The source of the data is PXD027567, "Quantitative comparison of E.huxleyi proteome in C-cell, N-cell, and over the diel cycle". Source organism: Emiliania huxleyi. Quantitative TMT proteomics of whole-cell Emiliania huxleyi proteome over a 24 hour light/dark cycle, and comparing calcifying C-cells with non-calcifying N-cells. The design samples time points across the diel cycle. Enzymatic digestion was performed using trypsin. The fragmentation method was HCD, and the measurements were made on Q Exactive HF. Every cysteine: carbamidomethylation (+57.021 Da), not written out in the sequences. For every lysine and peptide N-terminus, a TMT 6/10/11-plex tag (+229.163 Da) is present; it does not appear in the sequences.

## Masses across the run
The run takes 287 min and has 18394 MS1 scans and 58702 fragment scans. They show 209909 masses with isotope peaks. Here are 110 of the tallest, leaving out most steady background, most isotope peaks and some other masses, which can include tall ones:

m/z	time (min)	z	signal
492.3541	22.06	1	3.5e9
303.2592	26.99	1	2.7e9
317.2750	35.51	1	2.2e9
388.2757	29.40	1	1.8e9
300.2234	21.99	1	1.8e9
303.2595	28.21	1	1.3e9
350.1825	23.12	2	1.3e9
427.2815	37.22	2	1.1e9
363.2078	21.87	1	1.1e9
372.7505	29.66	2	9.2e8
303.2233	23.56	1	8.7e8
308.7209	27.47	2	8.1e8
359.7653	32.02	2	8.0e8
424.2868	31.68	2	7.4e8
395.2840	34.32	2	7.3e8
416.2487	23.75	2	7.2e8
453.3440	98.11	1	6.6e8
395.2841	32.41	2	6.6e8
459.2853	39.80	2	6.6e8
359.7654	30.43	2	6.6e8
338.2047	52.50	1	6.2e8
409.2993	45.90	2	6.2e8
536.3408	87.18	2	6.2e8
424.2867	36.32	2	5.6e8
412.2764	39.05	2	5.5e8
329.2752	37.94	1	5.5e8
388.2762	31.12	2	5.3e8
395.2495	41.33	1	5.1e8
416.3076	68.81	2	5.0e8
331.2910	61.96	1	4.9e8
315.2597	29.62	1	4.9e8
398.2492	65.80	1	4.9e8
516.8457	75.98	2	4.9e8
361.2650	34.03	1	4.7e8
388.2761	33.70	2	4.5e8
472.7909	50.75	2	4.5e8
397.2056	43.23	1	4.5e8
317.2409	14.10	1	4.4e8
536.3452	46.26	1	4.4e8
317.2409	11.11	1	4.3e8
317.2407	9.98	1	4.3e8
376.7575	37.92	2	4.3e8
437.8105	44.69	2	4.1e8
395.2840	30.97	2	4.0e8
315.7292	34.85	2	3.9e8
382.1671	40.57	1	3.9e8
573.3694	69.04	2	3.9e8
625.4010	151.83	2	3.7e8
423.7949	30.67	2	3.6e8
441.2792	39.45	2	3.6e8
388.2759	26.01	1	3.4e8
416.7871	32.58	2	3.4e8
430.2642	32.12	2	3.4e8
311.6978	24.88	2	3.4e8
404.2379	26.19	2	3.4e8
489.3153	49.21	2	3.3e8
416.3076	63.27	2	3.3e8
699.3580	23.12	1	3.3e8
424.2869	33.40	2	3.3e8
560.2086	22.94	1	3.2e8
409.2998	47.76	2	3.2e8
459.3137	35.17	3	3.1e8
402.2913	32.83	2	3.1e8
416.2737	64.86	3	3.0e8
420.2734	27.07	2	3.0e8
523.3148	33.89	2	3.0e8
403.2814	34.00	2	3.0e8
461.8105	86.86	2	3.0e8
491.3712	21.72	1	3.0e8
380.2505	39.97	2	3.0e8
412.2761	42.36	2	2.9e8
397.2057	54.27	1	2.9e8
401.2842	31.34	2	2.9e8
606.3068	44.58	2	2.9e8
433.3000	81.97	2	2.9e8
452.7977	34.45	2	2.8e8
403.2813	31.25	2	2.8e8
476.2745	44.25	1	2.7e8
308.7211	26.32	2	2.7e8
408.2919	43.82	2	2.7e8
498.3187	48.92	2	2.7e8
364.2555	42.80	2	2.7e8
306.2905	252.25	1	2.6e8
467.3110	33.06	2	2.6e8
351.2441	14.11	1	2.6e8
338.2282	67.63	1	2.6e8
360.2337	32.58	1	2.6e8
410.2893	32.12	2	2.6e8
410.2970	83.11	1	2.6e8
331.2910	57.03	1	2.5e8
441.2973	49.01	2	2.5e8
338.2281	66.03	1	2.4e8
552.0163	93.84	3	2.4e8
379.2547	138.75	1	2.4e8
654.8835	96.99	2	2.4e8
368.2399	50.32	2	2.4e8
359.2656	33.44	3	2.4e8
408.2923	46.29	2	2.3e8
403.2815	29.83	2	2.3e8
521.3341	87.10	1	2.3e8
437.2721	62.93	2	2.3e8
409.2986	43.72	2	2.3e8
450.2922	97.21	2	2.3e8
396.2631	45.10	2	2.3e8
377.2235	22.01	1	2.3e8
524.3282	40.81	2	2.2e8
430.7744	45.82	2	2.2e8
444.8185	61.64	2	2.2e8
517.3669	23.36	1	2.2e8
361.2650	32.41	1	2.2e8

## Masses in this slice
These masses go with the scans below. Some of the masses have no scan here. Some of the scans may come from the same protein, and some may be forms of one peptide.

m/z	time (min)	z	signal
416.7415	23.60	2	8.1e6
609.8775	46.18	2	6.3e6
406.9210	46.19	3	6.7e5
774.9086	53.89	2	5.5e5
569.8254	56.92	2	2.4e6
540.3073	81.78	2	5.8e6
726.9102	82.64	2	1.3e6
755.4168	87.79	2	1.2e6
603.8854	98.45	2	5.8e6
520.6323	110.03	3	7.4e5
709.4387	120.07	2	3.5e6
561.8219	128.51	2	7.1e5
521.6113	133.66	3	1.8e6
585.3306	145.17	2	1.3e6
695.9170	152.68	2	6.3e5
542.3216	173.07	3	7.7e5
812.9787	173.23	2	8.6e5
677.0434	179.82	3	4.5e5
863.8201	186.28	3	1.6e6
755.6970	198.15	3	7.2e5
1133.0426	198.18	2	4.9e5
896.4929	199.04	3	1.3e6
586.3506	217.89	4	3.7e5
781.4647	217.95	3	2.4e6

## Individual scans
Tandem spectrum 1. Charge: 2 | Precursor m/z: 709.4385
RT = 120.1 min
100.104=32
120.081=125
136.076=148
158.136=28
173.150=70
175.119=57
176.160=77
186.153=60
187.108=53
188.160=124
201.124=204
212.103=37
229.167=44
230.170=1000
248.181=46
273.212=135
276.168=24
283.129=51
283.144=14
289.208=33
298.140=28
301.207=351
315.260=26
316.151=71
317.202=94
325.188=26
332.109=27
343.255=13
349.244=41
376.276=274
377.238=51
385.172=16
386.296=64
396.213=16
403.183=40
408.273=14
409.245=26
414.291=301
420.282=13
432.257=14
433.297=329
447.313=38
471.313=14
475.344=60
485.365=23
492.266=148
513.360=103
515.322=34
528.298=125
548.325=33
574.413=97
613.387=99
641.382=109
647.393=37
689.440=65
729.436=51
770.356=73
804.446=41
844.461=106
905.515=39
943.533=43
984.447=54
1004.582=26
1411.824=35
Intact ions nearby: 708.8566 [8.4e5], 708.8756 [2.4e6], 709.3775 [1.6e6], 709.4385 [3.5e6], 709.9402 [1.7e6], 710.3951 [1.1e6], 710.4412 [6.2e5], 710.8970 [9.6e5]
Explained peaks:
- 376.276: y1+ +K
- 475.344: y2+ +V
- 574.413: y3+ +V
- 689.440: y4+ +D
- 905.515: y6+ +TD
- 1004.582: y7+ +V
- 301.207: b1+ +A
- 414.291: b2+ +L
- 513.360: b3+ +V
- 729.436: b5+ +TD
- 844.461: b6+ +D
- 943.533: b7+ +V
- 273.212: a1+
- 386.296: a2+
- 485.365: a3+
- 298.140: internal VTD-H2O
- 316.151: internal VTD
- 332.109: internal TDD
- 230.170: whole tag
Best hit: ALVTDDVVK - 99%
Source protein: Tryptophan--tRNA ligase, cytoplasmic (EHUX00137_LOCUS14346, A0A7S3WA60)

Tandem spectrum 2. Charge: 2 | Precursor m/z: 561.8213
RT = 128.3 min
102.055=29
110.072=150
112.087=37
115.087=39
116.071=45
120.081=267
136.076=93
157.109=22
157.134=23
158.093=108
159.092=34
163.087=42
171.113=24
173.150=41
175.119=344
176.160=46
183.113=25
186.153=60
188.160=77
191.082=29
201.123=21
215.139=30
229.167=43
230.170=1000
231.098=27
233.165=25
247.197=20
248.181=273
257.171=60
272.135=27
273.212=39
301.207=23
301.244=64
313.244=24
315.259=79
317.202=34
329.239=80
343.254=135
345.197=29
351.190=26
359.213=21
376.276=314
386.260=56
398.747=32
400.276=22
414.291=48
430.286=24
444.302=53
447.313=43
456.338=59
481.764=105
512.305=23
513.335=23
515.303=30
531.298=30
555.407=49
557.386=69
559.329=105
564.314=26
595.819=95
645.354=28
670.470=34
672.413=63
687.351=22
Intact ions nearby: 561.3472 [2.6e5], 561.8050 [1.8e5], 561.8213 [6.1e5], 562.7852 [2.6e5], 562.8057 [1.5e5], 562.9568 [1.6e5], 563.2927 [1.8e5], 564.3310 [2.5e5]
Explained peaks:
- 175.119: y1+ +R
- 564.314: y4+ +LFE
- 329.239: b1+ +V
- 430.286: b2+ +T
- 559.329: b3+ +E
- 672.413: b4+ +L
- 157.109: y1-H2O+
- 158.093: y1-NH3+
- 301.244: a1+
- 102.055: imm E
- 112.087: imm R-NH3
- 120.081: imm F
- 230.170: whole tag
Best hit: VTELFER - 95%
Source protein: Heat shock protein 70 (EHUX00137_LOCUS28961, A0A7S3SYC5)

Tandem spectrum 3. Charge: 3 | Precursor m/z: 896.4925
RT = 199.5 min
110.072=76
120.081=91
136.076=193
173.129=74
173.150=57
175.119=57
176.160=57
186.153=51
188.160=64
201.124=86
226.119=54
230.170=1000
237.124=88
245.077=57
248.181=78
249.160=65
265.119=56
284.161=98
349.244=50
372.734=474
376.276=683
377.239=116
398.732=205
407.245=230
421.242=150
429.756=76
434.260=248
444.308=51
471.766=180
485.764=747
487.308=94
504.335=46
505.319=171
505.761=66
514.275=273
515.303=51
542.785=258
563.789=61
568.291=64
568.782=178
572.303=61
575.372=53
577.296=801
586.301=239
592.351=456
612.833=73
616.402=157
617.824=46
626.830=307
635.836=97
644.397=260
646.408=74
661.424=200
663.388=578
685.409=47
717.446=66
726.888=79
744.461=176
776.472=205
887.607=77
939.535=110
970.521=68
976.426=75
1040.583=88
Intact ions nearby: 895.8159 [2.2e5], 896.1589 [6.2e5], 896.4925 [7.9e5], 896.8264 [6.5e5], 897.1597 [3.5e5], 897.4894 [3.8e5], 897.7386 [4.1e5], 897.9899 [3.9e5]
Explained peaks:
- 376.276: y1+ +K
- 505.319: y2+ +E
- 592.351: y3+ +S
- 663.388: y4+ +A
- 776.472: y5+ +I
- 939.535: y6+ +Y
- 1040.583: y7+ +T
- 377.239: b1+ +F
- 434.260: b2+ +G
- 644.397: b4+ +PI
- 487.308: y2-H2O+
- 970.521: b7-CH4SO+
- 349.244: a1+
- 616.402: a4+
- 120.081: imm F
- 136.076: imm Y
- 230.170: whole tag
Best hit: FGPIM[Oxidation]NEGGSVLSLTYIASEK - 90%
Source protein: Enoyl-ACP reductase (EMIHUDRAFT_462385, R1DPI9)

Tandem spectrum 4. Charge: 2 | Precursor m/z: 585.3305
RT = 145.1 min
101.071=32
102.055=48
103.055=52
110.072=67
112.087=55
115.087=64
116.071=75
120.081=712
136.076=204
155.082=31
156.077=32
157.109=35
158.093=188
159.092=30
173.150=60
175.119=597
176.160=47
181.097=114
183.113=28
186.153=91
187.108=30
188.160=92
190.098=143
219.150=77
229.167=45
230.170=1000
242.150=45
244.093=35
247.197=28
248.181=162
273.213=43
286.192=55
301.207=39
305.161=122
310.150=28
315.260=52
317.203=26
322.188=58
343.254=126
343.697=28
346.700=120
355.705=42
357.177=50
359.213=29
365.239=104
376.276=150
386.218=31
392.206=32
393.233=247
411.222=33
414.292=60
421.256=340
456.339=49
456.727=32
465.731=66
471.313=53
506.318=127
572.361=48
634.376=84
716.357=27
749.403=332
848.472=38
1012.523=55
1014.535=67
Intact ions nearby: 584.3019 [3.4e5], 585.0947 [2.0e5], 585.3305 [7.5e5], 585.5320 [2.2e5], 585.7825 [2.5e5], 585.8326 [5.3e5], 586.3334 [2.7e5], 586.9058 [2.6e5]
Explained peaks:
- 175.119: y1+ +R
- 322.188: y2+ +F
- 421.256: y3+ +V
- 393.233: b1+ +Y
- 506.318: b2+ +L
- 634.376: b3+ +Q
- 749.403: b4+ +D
- 848.472: b5+ +V
- 157.109: y1-H2O+
- 158.093: y1-NH3+
- 305.161: y2-NH3+
- 365.239: a1+
- 242.150: internal LQ
- 244.093: internal QD
- 357.177: internal LQD
- 101.071: imm Q
- 112.087: imm R-NH3
- 120.081: imm F
- 136.076: imm Y
- 230.170: whole tag
Best hit: YLQDVFR - 75%
Source protein: Tryptophan--tRNA ligase, cytoplasmic (EHUX00137_LOCUS14346, A0A7S3WA60), if the peptide is right

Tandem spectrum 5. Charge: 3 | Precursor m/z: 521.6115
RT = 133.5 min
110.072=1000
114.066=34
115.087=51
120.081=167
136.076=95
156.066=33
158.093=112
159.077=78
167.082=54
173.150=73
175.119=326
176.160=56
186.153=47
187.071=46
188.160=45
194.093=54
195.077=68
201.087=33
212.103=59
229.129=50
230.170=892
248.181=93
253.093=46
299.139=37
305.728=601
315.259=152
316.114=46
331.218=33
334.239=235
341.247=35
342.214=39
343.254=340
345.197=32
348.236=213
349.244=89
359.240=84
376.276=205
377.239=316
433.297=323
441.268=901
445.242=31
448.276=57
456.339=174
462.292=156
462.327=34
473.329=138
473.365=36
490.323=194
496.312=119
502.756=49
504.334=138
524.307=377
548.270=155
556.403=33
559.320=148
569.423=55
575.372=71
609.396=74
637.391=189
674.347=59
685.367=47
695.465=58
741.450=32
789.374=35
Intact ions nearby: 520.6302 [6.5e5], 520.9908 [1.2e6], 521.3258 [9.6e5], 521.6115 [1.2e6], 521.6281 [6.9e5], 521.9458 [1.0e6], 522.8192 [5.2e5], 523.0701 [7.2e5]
Explained peaks:
- 175.119: y1+ +R
- 359.240: y3+ +LA
- 559.320: y5+ +AE
- 674.347: y6+ +D
- 789.374: y7+ +D
- 377.239: b1+ +F
- 524.307: b2+ +F
- 637.391: b3+ +L
- 445.242: b5++ +HD
- 502.756: b6++ +D
- 158.093: y1-NH3+
- 229.129: y2-NH3+
- 342.214: y3-NH3+
- 349.244: a1+
- 496.312: a2+
- 609.396: a3+
- 316.114: internal DAE
- 110.072: imm H
- 120.081: imm F
- 230.170: whole tag
Best hit: FFLHDDAELAR - 99%
Source protein: Tryptophan--tRNA ligase, cytoplasmic (EHUX00137_LOCUS14346, A0A7S3WA60)

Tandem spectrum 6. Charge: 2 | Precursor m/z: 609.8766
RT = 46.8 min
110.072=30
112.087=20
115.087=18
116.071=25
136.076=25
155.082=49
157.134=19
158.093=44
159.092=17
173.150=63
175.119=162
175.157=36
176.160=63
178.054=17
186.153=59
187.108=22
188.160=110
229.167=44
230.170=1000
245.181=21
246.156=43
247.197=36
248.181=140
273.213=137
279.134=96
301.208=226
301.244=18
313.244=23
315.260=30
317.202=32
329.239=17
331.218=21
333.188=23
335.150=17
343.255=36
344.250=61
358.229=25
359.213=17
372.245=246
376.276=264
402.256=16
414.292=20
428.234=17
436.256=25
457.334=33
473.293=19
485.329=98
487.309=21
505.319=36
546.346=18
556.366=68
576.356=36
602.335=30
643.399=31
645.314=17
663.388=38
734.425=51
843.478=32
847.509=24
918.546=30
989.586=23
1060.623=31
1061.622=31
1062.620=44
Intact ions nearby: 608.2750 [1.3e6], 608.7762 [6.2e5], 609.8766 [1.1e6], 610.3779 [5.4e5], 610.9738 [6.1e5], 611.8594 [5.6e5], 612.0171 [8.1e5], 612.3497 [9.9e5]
Explained peaks:
- 376.276: y1+ +K
- 505.319: y2+ +E
- 576.356: y3+ +A
- 663.388: y4+ +S
- 734.425: y5+ +A
- 847.509: y6+ +I
- 918.546: y7+ +A
- 301.208: b1+ +A
- 372.245: b2+ +A
- 485.329: b3+ +I
- 556.366: b4+ +A
- 643.399: b5+ +S
- 843.478: b7+ +AE
- 487.309: y2-H2O+
- 273.213: a1+
- 344.250: a2+
- 457.334: a3+
- 230.170: whole tag
Best hit: AAIASAEK - 99%
Source protein: Structural maintenance of chromosomes protein (EMIHUDRAFT_465321, R1D653)

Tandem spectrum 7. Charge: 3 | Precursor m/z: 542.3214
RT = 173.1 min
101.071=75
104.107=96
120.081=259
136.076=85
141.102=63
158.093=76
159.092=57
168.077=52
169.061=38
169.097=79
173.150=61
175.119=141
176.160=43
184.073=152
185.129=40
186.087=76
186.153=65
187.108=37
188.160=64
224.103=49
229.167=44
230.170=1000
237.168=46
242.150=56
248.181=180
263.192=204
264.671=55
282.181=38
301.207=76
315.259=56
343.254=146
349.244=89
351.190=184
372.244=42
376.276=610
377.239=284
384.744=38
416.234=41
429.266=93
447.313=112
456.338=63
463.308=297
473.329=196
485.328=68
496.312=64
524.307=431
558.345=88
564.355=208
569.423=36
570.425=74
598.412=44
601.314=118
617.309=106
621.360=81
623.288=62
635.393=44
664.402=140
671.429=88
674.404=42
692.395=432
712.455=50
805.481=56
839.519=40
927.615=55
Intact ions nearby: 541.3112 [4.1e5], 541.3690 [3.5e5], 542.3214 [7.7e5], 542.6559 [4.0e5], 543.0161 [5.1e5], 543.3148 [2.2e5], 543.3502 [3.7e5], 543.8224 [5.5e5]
Explained peaks:
- 376.276: y1+ +K
- 463.308: y2+ +S
- 564.355: y3+ +T
- 635.393: y4+ +A
- 377.239: b1+ +F
- 524.307: b2+ +F
- 621.360: b3+ +P
- 692.395: b4+ +A
- 805.481: b5+ +L
- 674.404: y5-H2O+
- 349.244: a1+
- 496.312: a2+
- 664.402: a4+
- 282.181: internal PAL
- 101.071: imm Q
- 120.081: imm F
- 230.170: whole tag
Best hit: FFPALQGATSK - 99%
Source protein: Tryptophan--tRNA ligase, cytoplasmic (EHUX00137_LOCUS14346, A0A7S3WA60)

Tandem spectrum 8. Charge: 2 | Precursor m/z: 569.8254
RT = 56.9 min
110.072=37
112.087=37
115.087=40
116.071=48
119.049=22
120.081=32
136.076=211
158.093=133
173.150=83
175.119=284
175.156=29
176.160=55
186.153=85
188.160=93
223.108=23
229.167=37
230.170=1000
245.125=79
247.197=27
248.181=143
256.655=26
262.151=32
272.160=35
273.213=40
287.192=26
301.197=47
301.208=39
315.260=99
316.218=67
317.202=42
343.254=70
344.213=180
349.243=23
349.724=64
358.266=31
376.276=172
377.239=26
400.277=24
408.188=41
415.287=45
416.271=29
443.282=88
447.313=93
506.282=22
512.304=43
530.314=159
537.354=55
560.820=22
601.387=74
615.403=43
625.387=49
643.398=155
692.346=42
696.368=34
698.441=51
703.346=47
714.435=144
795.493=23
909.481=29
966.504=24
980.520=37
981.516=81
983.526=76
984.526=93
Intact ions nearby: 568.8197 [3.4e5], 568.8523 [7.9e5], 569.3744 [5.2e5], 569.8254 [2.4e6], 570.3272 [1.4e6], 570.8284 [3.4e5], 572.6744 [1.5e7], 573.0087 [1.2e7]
Explained peaks:
- 175.119: y1+ +R
- 262.151: y2+ +S
- 696.368: y6+
- 344.213: b1+ +N
- 443.282: b2+ +V
- 530.314: b3+ +S
- 643.398: b4+ +L
- 714.435: b5+ +A
- 158.093: y1-NH3+
- 245.125: y2-NH3+
- 408.188: y3-NH3+
- 512.304: b3-H2O+
- 625.387: b4-H2O+
- 316.218: a1+
- 415.287: a2+
- 615.403: a4+
- 560.820: precursor-H2O++
- 272.160: internal SLA
- 112.087: imm R-NH3
- 136.076: imm Y
- 230.170: whole tag
Best hit: NVSLAYSR - 99%
Source protein: PCI domain-containing protein (EMIHUDRAFT_463036, R1D2V9)

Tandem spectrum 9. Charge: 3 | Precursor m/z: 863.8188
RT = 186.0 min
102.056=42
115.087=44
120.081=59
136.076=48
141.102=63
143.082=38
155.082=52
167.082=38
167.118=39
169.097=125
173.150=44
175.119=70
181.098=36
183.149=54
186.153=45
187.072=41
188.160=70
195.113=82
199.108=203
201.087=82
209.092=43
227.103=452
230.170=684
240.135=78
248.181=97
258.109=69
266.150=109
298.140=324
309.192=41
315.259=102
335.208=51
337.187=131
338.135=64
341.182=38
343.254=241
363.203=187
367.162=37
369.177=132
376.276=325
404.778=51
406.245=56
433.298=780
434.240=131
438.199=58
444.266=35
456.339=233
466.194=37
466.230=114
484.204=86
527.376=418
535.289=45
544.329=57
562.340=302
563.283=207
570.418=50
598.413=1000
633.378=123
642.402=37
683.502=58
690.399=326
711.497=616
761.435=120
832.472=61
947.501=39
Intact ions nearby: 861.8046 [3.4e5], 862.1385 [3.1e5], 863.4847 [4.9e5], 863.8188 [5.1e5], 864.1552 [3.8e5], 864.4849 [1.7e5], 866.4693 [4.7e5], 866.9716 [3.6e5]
Explained peaks:
- 376.276: y1+ +K
- 433.298: y2+ +G
- 562.340: y3+ +E
- 633.378: y4+ +A
- 690.399: y5+ +G
- 761.435: y6+ +A
- 832.472: y7+ +A
- 947.501: y8+ +D
- 343.254: b1+ +L
- 456.339: b2+ +L
- 527.376: b3+ +A
- 598.413: b4+ +A
- 711.497: b5+ +L
- 544.329: y3-H2O+
- 337.187: y5-NH3++
- 315.259: a1+
- 570.418: a4+
- 683.502: a5+
- 115.087: internal AA-CO
- 141.102: internal PA-CO
- 143.082: internal AA
- 167.118: internal PP-CO
- 169.097: internal PA
- 187.072: internal AD
- 195.113: internal PP
- 199.108: internal EP-CO
- 201.087: internal AE
- 209.092: internal EP-H2O
- 227.103: internal EP
- 240.135: internal PAA
- 258.109: internal AAD
- 266.150: internal PPA
- 298.140: internal AEP
- 363.203: internal PPPA
- 369.177: internal PAAE
- 434.240: internal PPPAA
- 466.230: internal PPAAE
- 484.204: internal PEAAD
- 563.283: internal PPPAAE
- 102.056: imm E
- 230.170: whole tag
Best hit: LLAALPPPAAEPEAADAAGAEGK picked at isotope +1 - 99%
Source protein: PCI domain-containing protein (EMIHUDRAFT_463036, R1D2V9)

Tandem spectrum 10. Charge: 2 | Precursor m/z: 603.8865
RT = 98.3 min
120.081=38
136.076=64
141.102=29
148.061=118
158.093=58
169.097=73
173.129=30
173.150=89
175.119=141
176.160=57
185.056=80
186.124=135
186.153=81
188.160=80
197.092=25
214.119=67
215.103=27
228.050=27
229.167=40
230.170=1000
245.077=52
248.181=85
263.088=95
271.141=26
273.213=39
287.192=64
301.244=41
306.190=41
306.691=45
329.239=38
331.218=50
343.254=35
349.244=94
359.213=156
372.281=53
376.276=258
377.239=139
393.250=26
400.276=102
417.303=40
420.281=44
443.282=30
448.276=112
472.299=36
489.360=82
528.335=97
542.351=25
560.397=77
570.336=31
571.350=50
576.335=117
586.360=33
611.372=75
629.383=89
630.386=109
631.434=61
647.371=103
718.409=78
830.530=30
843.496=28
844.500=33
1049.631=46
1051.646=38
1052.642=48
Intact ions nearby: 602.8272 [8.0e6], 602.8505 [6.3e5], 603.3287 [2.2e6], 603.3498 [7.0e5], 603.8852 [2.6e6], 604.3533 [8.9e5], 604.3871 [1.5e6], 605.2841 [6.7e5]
Explained peaks:
- 376.276: y1+ +K
- 489.360: y2+ +L
- 560.397: y3+ +A
- 631.434: y4+ +A
- 830.530: y6+ +AQ
- 377.239: b1+ +F
- 448.276: b2+ +A
- 576.335: b3+ +Q
- 647.371: b4+ +A
- 718.409: b5+ +A
- 349.244: a1+
- 420.281: a2+
- 271.141: internal AQA
- 120.081: imm F
- 230.170: whole tag
Best hit: FAQAALK - 99%
Source protein: PCI domain-containing protein (EMIHUDRAFT_463036, R1D2V9)

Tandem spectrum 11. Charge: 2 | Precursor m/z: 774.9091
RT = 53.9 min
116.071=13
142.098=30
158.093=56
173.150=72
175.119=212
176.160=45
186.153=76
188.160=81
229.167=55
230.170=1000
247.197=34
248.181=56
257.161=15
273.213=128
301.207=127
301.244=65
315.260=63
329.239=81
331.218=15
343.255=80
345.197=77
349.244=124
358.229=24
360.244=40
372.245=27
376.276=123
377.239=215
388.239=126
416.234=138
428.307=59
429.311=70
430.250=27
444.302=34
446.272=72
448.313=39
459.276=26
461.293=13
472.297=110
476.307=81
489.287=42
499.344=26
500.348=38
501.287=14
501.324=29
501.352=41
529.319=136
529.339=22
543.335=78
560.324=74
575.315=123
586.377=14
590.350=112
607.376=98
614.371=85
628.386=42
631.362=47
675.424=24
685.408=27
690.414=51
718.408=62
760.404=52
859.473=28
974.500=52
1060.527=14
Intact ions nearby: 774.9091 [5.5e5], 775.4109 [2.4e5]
Explained peaks:
- 175.119: y1+ +R
- 446.272: y4+ +TAV
- 575.315: y5+ +E
- 1060.527: y10+
- 301.207: b1+ +A
- 388.239: b2+ +S
- 489.287: b3+ +T
- 560.324: b4+ +A
- 631.362: b5+ +A
- 760.404: b6+ +E
- 859.473: b7+ +V
- 974.500: b8+ +D
- 158.093: y1-NH3+
- 257.161: y2-NH3+
- 273.213: a1+
- 360.244: a2+
- 461.293: a3+
- 230.170: whole tag
Best hit: ASTAAEVDETAVR - 99%
Source protein: Heat shock protein 70 (EHUX00137_LOCUS28961, A0A7S3SYC5)

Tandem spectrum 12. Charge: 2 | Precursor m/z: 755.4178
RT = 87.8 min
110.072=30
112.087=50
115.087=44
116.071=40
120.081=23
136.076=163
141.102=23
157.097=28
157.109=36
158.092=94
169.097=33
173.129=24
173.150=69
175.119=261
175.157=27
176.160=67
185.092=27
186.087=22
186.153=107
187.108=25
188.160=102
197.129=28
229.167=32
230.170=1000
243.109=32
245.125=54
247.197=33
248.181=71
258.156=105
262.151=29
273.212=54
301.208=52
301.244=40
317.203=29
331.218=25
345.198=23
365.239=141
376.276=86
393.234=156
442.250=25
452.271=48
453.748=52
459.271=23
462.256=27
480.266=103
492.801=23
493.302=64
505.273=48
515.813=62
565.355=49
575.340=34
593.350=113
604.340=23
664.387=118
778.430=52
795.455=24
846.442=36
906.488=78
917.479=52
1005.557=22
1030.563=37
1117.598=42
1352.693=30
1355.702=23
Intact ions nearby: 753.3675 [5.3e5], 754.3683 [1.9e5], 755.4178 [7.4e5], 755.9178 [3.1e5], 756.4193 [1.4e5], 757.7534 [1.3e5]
Explained peaks:
- 175.119: y1+ +R
- 262.151: y2+ +S
- 505.273: y5+ +SGV
- 604.340: y6+ +V
- 846.442: y8+ +NQ
- 917.479: y9+ +A
- 1030.563: y10+ +L
- 1117.598: y11+ +S
- 393.234: b1+ +Y
- 480.266: b2+ +S
- 593.350: b3+ +L
- 664.387: b4+ +A
- 778.430: b5+ +N
- 906.488: b6+ +Q
- 1005.557: b7+ +V
- 157.109: y1-H2O+
- 158.092: y1-NH3+
- 245.125: y2-NH3+
- 462.256: b2-H2O+
- 575.340: b3-H2O+
- 365.239: a1+
- 452.271: a2+
- 565.355: a3+
- 112.087: imm R-NH3
- 136.076: imm Y
- 230.170: whole tag
Best hit: YSLANQVSGVSR - 99%
Source protein: AMP nucleosidase (EMIHUDRAFT_467137, R1FLW8)

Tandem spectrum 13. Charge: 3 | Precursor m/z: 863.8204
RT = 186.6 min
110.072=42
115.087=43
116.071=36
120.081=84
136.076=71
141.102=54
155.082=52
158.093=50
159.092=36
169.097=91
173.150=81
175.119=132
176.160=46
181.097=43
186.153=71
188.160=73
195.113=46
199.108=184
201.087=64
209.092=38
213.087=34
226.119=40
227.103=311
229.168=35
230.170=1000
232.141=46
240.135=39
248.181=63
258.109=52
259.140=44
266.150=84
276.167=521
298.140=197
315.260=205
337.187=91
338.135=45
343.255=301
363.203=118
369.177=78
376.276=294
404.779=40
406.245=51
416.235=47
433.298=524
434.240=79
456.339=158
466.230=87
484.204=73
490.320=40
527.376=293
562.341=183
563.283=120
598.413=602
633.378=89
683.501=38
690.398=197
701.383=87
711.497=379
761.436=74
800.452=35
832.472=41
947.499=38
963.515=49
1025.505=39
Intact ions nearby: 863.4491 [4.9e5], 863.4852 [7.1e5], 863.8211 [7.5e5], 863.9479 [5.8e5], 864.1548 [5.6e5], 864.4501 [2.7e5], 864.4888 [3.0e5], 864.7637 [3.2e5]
Explained peaks:
- 376.276: y1+ +K
- 433.298: y2+ +G
- 562.341: y3+ +E
- 633.378: y4+ +A
- 690.398: y5+ +G
- 761.436: y6+ +A
- 832.472: y7+ +A
- 947.499: y8+ +D
- 343.255: b1+ +L
- 456.339: b2+ +L
- 527.376: b3+ +A
- 598.413: b4+ +A
- 711.497: b5+ +L
- 337.187: y5-NH3++
- 315.260: a1+
- 683.501: a5+
- 141.102: internal PA-CO
- 169.097: internal PA
- 195.113: internal PP
- 199.108: internal EP-CO
- 201.087: internal AE
- 209.092: internal EP-H2O
- 227.103: internal EP
- 240.135: internal PAA
- 258.109: internal AAD
- 266.150: internal PPA
- 298.140: internal AEP
- 363.203: internal PPPA
- 369.177: internal PAAE
- 434.240: internal PPPAA
- 466.230: internal PPAAE
- 484.204: internal PEAAD
- 563.283: internal PPPAAE
- 230.170: whole tag
Best hit: LLAALPPPAAEPEAADAAGAEGK picked at isotope +1 - 99%
Source protein: PCI domain-containing protein (EMIHUDRAFT_463036, R1D2V9)

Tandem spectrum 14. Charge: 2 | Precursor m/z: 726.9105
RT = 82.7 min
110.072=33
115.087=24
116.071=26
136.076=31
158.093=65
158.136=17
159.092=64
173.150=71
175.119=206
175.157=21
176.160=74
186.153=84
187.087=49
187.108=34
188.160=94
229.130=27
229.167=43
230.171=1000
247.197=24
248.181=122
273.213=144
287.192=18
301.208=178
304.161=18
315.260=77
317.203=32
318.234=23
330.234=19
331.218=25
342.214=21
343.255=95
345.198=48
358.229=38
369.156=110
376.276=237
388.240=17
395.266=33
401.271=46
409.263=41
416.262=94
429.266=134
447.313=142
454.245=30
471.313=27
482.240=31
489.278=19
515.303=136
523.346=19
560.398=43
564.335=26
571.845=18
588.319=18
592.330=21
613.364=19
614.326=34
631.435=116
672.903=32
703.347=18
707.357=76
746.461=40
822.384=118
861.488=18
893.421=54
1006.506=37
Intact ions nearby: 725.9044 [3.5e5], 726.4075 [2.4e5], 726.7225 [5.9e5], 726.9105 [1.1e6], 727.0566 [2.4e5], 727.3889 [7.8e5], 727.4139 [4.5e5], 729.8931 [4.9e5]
Explained peaks:
- 376.276: y1+ +K
- 447.313: y2+ +A
- 560.398: y3+ +L
- 631.435: y4+ +A
- 746.461: y5+ +D
- 861.488: y6+ +D
- 301.208: b1+ +A
- 429.266: b2+ +Q
- 592.330: b3+ +Y
- 707.357: b4+ +D
- 822.384: b5+ +D
- 893.421: b6+ +A
- 1006.506: b7+ +L
- 273.213: a1+
- 401.271: a2+
- 564.335: a3+
- 136.076: imm Y
- 230.171: whole tag
Best hit: AQYDDALAK - 99%
Source protein: AMP nucleosidase (EMIHUDRAFT_467137, R1FLW8)

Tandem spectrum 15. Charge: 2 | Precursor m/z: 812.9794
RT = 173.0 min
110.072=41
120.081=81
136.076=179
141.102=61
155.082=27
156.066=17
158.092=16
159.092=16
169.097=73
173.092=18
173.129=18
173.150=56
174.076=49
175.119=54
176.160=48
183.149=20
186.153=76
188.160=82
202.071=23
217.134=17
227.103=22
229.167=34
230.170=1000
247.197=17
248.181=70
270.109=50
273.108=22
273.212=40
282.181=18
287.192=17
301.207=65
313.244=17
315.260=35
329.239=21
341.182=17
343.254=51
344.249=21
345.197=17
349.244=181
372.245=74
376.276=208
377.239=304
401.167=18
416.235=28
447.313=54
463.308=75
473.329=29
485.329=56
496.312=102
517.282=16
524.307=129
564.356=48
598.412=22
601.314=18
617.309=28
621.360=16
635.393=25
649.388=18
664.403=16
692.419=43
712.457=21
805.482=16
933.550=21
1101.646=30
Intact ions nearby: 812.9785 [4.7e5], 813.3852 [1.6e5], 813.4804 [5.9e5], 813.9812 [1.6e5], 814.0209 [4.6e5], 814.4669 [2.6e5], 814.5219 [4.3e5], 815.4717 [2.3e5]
Same neutral mass as scan 7, at another charge and at about the same time. Shared peaks include that scan's b1+, b2+, b3+, b5+, y1+, y2+, y3+ and y4+.
Explained peaks:
- 376.276: y1+ +K
- 463.308: y2+ +S
- 564.356: y3+ +T
- 635.393: y4+ +A
- 692.419: y5+ +G
- 1101.646: y9+
- 377.239: b1+ +F
- 524.307: b2+ +F
- 621.360: b3+ +P
- 805.482: b5+ +AL
- 349.244: a1+
- 496.312: a2+
- 282.181: internal PAL
- 120.081: imm F
- 230.170: whole tag
Best hit: FFPALQGATSK - 99%
Source protein: Tryptophan--tRNA ligase, cytoplasmic (EHUX00137_LOCUS14346, A0A7S3WA60)

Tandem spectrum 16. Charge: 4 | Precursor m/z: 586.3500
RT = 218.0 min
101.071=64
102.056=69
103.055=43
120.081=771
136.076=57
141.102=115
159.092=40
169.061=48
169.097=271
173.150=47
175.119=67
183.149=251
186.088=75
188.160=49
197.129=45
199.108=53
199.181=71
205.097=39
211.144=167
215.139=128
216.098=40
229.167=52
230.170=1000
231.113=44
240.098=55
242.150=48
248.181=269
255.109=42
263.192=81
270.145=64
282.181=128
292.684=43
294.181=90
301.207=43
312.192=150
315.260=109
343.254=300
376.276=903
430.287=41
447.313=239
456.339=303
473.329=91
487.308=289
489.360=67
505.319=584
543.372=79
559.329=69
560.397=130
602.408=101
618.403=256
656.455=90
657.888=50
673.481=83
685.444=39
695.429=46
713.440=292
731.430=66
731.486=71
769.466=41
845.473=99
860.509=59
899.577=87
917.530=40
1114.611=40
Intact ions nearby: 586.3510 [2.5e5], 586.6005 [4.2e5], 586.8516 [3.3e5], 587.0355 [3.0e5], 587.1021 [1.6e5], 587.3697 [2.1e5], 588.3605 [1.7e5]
Explained peaks:
- 376.276: y1+ +K
- 505.319: y2+ +E
- 618.403: y3+ +I
- 731.486: y4+ +L
- 899.577: y6+ +PA
- 343.254: b1+ +L
- 456.339: b2+ +I
- 713.440: b4+ +EQ
- 860.509: b5+ +F
- 917.530: b6+ +G
- 487.308: y2-H2O+
- 695.429: b4-H2O+
- 1114.611: b8-H2O+
- 315.260: a1+
- 685.444: a4+
- 141.102: internal PA-CO
- 169.097: internal PA
- 183.149: internal PL-CO
- 197.129: internal LT-H2O
- 199.108: internal TP
- 205.097: internal FG
- 211.144: internal PL
- 215.139: internal LT
- 216.098: internal SQ
- 270.145: internal TPA
- 282.181: internal PAL
- 294.181: internal PLT-H2O
- 312.192: internal PLT
- 101.071: imm Q
- 102.056: imm E
- 120.081: imm F
- 230.170: whole tag
Best hit: LIEQFGSQPLTPALIEK - 99%
Source protein: Tryptophan--tRNA ligase, cytoplasmic (EHUX00137_LOCUS14346, A0A7S3WA60)
Looks chimeric with: ISGPFNLQLLAK, 3+, precursor 587.04. Ions: b2+ 430.287, y2+ 447.313, y3+ 560.397, y4+ 673.481, b5+ 731.430, b6+ 845.473

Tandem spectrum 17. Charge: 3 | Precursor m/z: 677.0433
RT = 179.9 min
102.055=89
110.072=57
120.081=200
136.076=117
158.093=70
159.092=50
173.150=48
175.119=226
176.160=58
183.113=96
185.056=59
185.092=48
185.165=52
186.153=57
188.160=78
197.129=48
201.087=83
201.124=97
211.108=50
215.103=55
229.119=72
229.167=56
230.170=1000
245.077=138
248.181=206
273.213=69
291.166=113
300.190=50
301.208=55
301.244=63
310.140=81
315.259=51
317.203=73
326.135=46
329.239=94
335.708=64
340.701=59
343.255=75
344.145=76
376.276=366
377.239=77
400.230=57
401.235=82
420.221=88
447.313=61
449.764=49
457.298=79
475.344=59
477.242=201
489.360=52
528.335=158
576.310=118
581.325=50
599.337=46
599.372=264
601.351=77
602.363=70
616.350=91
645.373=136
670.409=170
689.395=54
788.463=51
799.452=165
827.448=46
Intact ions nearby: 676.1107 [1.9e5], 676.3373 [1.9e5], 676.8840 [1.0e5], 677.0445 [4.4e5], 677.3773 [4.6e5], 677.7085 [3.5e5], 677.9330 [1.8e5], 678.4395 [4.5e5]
Explained peaks:
- 175.119: y1+ +R
- 420.221: y4+ +GST
- 477.242: y5+ +G
- 576.310: y6+ +V
- 689.395: y7+ +L
- 788.463: y8+ +V
- 301.208: b1+ +A
- 457.298: b3+ +GV
- 528.335: b4+ +A
- 599.372: b5+ +A
- 670.409: b6+ +A
- 799.452: b7+ +E
- 158.093: y1-NH3+
- 827.448: y17-H2O++
- 273.213: a1+
- 326.135: internal EVD-H2O
- 344.145: internal EVD
- 102.055: imm E
- 230.170: whole tag
Best hit: AGVAAAEVDEVVLVGGSTR - 99%
Source protein: Heat shock protein 70 (EHUX00137_LOCUS28961, A0A7S3SYC5)

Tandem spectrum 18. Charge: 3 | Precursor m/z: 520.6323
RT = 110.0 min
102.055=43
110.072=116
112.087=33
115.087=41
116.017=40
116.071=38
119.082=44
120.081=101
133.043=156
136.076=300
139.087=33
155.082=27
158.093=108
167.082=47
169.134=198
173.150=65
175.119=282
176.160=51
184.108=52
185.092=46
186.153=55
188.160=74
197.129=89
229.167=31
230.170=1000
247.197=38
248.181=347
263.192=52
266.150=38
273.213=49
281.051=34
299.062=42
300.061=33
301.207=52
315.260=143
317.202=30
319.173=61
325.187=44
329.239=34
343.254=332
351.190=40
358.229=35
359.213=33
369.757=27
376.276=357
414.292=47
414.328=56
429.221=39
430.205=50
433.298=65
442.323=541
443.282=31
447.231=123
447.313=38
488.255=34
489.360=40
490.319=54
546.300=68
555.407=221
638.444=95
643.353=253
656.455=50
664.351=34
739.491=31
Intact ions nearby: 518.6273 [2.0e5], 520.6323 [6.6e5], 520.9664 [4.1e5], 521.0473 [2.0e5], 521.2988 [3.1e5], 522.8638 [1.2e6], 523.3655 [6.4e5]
Explained peaks: nothing assigned
Best hit: unidentified

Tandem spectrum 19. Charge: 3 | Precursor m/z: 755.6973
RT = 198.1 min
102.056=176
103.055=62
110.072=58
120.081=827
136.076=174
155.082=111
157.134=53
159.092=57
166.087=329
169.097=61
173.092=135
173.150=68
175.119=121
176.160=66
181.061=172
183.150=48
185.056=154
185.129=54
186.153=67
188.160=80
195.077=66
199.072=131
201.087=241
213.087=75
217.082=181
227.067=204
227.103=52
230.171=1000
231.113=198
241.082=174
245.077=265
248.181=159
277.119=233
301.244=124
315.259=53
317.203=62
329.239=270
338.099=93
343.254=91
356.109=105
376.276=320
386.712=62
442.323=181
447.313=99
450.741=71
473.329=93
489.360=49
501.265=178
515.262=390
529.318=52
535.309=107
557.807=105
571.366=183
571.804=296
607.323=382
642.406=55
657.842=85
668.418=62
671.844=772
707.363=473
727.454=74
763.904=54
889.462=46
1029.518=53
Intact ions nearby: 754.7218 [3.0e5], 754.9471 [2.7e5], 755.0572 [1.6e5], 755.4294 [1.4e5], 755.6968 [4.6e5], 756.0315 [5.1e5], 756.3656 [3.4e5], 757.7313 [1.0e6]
Explained peaks:
- 166.087: y1+ +F
- 386.712: b4++
- 450.741: b5++ +Q
- 1029.518: b6+ +E
- 515.262: b6++
- 571.804: b7++ +L
- 607.323: b8++ +A
- 671.844: b9++ +E
- 707.363: b10++ +A
- 763.904: b11++ +L
- 277.119: y2-H2O+
- 102.056: imm E
- 120.081: imm F
- 230.171: whole tag
Best hit: QREEQELAEALAEEDEF - 99%
Source protein: PCI domain-containing protein (EMIHUDRAFT_463036, R1D2V9)

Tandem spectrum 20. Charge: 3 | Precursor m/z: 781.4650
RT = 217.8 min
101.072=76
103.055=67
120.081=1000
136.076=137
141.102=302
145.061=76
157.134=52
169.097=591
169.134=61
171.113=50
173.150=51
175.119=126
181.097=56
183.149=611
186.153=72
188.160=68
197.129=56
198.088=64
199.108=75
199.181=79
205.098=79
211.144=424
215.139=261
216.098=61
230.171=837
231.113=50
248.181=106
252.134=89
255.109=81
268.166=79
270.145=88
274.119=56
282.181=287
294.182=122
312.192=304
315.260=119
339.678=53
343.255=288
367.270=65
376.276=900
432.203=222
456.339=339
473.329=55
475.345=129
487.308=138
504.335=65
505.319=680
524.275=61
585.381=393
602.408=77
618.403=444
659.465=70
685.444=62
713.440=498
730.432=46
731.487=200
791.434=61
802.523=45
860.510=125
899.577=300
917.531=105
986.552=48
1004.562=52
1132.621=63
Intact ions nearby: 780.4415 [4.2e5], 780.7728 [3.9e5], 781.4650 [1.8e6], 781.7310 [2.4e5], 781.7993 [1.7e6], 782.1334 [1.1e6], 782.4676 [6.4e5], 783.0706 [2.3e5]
Same neutral mass as scan 16, in a different charge state and at about the same time. Recurring here: scan 16's b4+, b5+, b6+, y1+, y2+, y3+, y4+ and y6+.
Explained peaks:
- 376.276: y1+ +K
- 505.319: y2+ +E
- 618.403: y3+ +I
- 731.487: y4+ +L
- 802.523: y5+ +A
- 899.577: y6+ +P
- 343.255: b1+ +L
- 456.339: b2+ +I
- 585.381: b3+ +E
- 713.440: b4+ +Q
- 860.510: b5+ +F
- 917.531: b6+ +G
- 1004.562: b7+ +S
- 1132.621: b8+ +Q
- 487.308: y2-H2O+
- 986.552: b7-H2O+
- 315.260: a1+
- 685.444: a4+
- 141.102: internal PA-CO
- 145.061: internal GS
- 169.097: internal PA
- 171.113: internal TP-CO
- 181.097: internal TP-H2O
- 183.149: internal PL-CO
- 197.129: internal LT-H2O
- 198.088: internal SQ-H2O
- 199.108: internal TP
- 205.098: internal FG
- 211.144: internal PL
- 215.139: internal LT
- 216.098: internal SQ
- 252.134: internal TPA-H2O
- 270.145: internal TPA
- 282.181: internal PAL
- 294.182: internal PLT-H2O
- 312.192: internal PLT
- 101.072: imm Q
- 120.081: imm F
- 230.171: whole tag
Best hit: LIEQFGSQPLTPALIEK - 99%
Source protein: Tryptophan--tRNA ligase, cytoplasmic (EHUX00137_LOCUS14346, A0A7S3WA60)

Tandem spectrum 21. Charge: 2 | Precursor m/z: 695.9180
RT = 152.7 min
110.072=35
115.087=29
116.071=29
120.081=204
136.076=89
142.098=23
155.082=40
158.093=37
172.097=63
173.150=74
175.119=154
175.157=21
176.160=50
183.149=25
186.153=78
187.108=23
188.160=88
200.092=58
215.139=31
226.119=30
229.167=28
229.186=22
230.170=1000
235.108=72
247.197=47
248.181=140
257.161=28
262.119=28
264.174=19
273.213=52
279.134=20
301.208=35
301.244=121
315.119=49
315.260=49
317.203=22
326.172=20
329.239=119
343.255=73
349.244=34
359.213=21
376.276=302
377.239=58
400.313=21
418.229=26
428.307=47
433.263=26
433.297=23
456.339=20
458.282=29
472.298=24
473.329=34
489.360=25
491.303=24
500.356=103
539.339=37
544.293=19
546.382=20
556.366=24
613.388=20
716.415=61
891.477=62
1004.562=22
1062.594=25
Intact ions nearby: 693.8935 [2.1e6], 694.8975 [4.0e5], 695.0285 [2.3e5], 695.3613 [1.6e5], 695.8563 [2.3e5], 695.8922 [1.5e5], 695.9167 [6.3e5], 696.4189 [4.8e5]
Explained peaks:
- 175.119: y1+ +R
- 500.356: y4+ +LIV
- 1062.594: y9+
- 329.239: b1+ +V
- 428.307: b2+ +V
- 556.366: b3+ +Q
- 613.388: b4+ +G
- 891.477: b6+ +YD
- 1004.562: b7+ +L
- 158.093: y1-NH3+
- 257.161: y2-NH3+
- 539.339: b3-NH3+
- 301.244: a1+
- 400.313: a2+
- 136.076: imm Y
- 230.170: whole tag
Best hit: VVQGYDLIVR - 99%
Source protein: Peptidyl-prolyl cis-trans isomerase (EMIHUDRAFT_419089, R1E5A4)

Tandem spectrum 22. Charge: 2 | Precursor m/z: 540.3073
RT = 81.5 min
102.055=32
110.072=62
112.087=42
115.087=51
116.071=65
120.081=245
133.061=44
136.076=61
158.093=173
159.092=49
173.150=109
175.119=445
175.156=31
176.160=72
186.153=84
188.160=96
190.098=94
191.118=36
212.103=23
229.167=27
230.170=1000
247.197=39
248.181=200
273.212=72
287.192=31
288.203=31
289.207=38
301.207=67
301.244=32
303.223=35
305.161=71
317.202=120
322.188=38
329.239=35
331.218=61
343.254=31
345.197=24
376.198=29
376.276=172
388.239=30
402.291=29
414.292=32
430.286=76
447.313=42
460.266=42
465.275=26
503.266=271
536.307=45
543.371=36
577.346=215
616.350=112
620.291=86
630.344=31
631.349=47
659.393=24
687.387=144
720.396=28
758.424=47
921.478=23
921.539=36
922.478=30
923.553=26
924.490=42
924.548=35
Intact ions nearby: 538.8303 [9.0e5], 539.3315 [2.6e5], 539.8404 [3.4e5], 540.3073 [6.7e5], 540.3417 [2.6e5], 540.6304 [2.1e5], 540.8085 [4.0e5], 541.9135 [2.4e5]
Explained peaks:
- 175.119: y1+ +R
- 322.188: y2+ +F
- 577.346: y5+ +LAA
- 331.218: b1+ +T
- 388.239: b2+ +G
- 503.266: b3+ +D
- 616.350: b4+ +L
- 687.387: b5+ +A
- 758.424: b6+ +A
- 158.093: y1-NH3+
- 305.161: y2-NH3+
- 376.198: y3-NH3+
- 303.223: a1+
- 659.393: a5+
- 112.087: imm R-NH3
- 120.081: imm F
- 230.170: whole tag
Best hit: TGDLAAFR - 99%
Source protein: PCI domain-containing protein (EMIHUDRAFT_463036, R1D2V9)

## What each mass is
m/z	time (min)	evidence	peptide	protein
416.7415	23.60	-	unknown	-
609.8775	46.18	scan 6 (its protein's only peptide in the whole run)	AAIASAEK	Structural maintenance of chromosomes protein (R1D653) (rests on one peptide)
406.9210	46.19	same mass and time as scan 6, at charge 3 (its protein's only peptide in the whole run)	AAIASAEK	Structural maintenance of chromosomes protein (R1D653) (rests on one peptide)
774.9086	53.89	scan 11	ASTAAEVDETAVR	Heat shock protein 70 (A0A7S3SYC5)
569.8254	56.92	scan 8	NVSLAYSR	PCI domain-containing protein (R1D2V9)
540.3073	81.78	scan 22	TGDLAAFR	PCI domain-containing protein (R1D2V9)
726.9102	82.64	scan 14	AQYDDALAK	AMP nucleosidase (R1FLW8)
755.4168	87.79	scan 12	YSLANQVSGVSR	AMP nucleosidase (R1FLW8)
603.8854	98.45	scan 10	FAQAALK	PCI domain-containing protein (R1D2V9)
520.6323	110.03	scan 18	unknown	-
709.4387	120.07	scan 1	ALVTDDVVK	Tryptophan--tRNA ligase, cytoplasmic (A0A7S3WA60)
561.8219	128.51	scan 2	VTELFER	Heat shock protein 70 (A0A7S3SYC5)
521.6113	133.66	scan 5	FFLHDDAELAR	Tryptophan--tRNA ligase, cytoplasmic (A0A7S3WA60)
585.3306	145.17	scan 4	YLQDVFR (uncertain)	Tryptophan--tRNA ligase, cytoplasmic (A0A7S3WA60), if the peptide is right
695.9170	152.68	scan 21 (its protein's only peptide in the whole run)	VVQGYDLIVR	Peptidyl-prolyl cis-trans isomerase (R1E5A4) (rests on one peptide)
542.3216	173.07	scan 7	FFPALQGATSK	Tryptophan--tRNA ligase, cytoplasmic (A0A7S3WA60)
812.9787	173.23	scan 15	FFPALQGATSK	Tryptophan--tRNA ligase, cytoplasmic (A0A7S3WA60)
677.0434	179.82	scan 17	AGVAAAEVDEVVLVGGSTR	Heat shock protein 70 (A0A7S3SYC5)
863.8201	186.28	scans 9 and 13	LLAALPPPAAEPEAADAAGAEGK picked at isotope +1	PCI domain-containing protein (R1D2V9)
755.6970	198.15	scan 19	QREEQELAEALAEEDEF	PCI domain-containing protein (R1D2V9)
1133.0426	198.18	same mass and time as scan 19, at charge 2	QREEQELAEALAEEDEF	PCI domain-containing protein (R1D2V9)
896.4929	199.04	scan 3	FGPIM[Oxidation]NEGGSVLSLTYIASEK	Enoyl-ACP reductase (R1DPI9)
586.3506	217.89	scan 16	LIEQFGSQPLTPALIEK	Tryptophan--tRNA ligase, cytoplasmic (A0A7S3WA60)
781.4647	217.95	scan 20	LIEQFGSQPLTPALIEK	Tryptophan--tRNA ligase, cytoplasmic (A0A7S3WA60)

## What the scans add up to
- Scans 1, 5, 7, 15, 16 and 20: 4 peptides of Tryptophan--tRNA ligase, cytoplasmic (EHUX00137_LOCUS14346, A0A7S3WA60). These scans cover residues 51-67, 284-294, 350-360 and 395-403 of its 418 residues. Scan 4 may belong here too.
- Scans 2, 11 and 17: 3 peptides of Heat shock protein 70 (EHUX00137_LOCUS28961, A0A7S3SYC5). These scans cover residues 299-311, 377-383 and 395-413 of its 476 residues.
- Scans 8, 9, 10, 13, 19 and 22: 5 peptides of PCI domain-containing protein (EMIHUDRAFT_463036, R1D2V9). These scans cover residues 51-57, 95-117, 218-225, 258-265 and 367-383 of its 383 residues.
- Scans 12 and 14: 2 peptides of AMP nucleosidase (EMIHUDRAFT_467137, R1FLW8). These scans cover residues 90-98 and 152-163 of its 368 residues.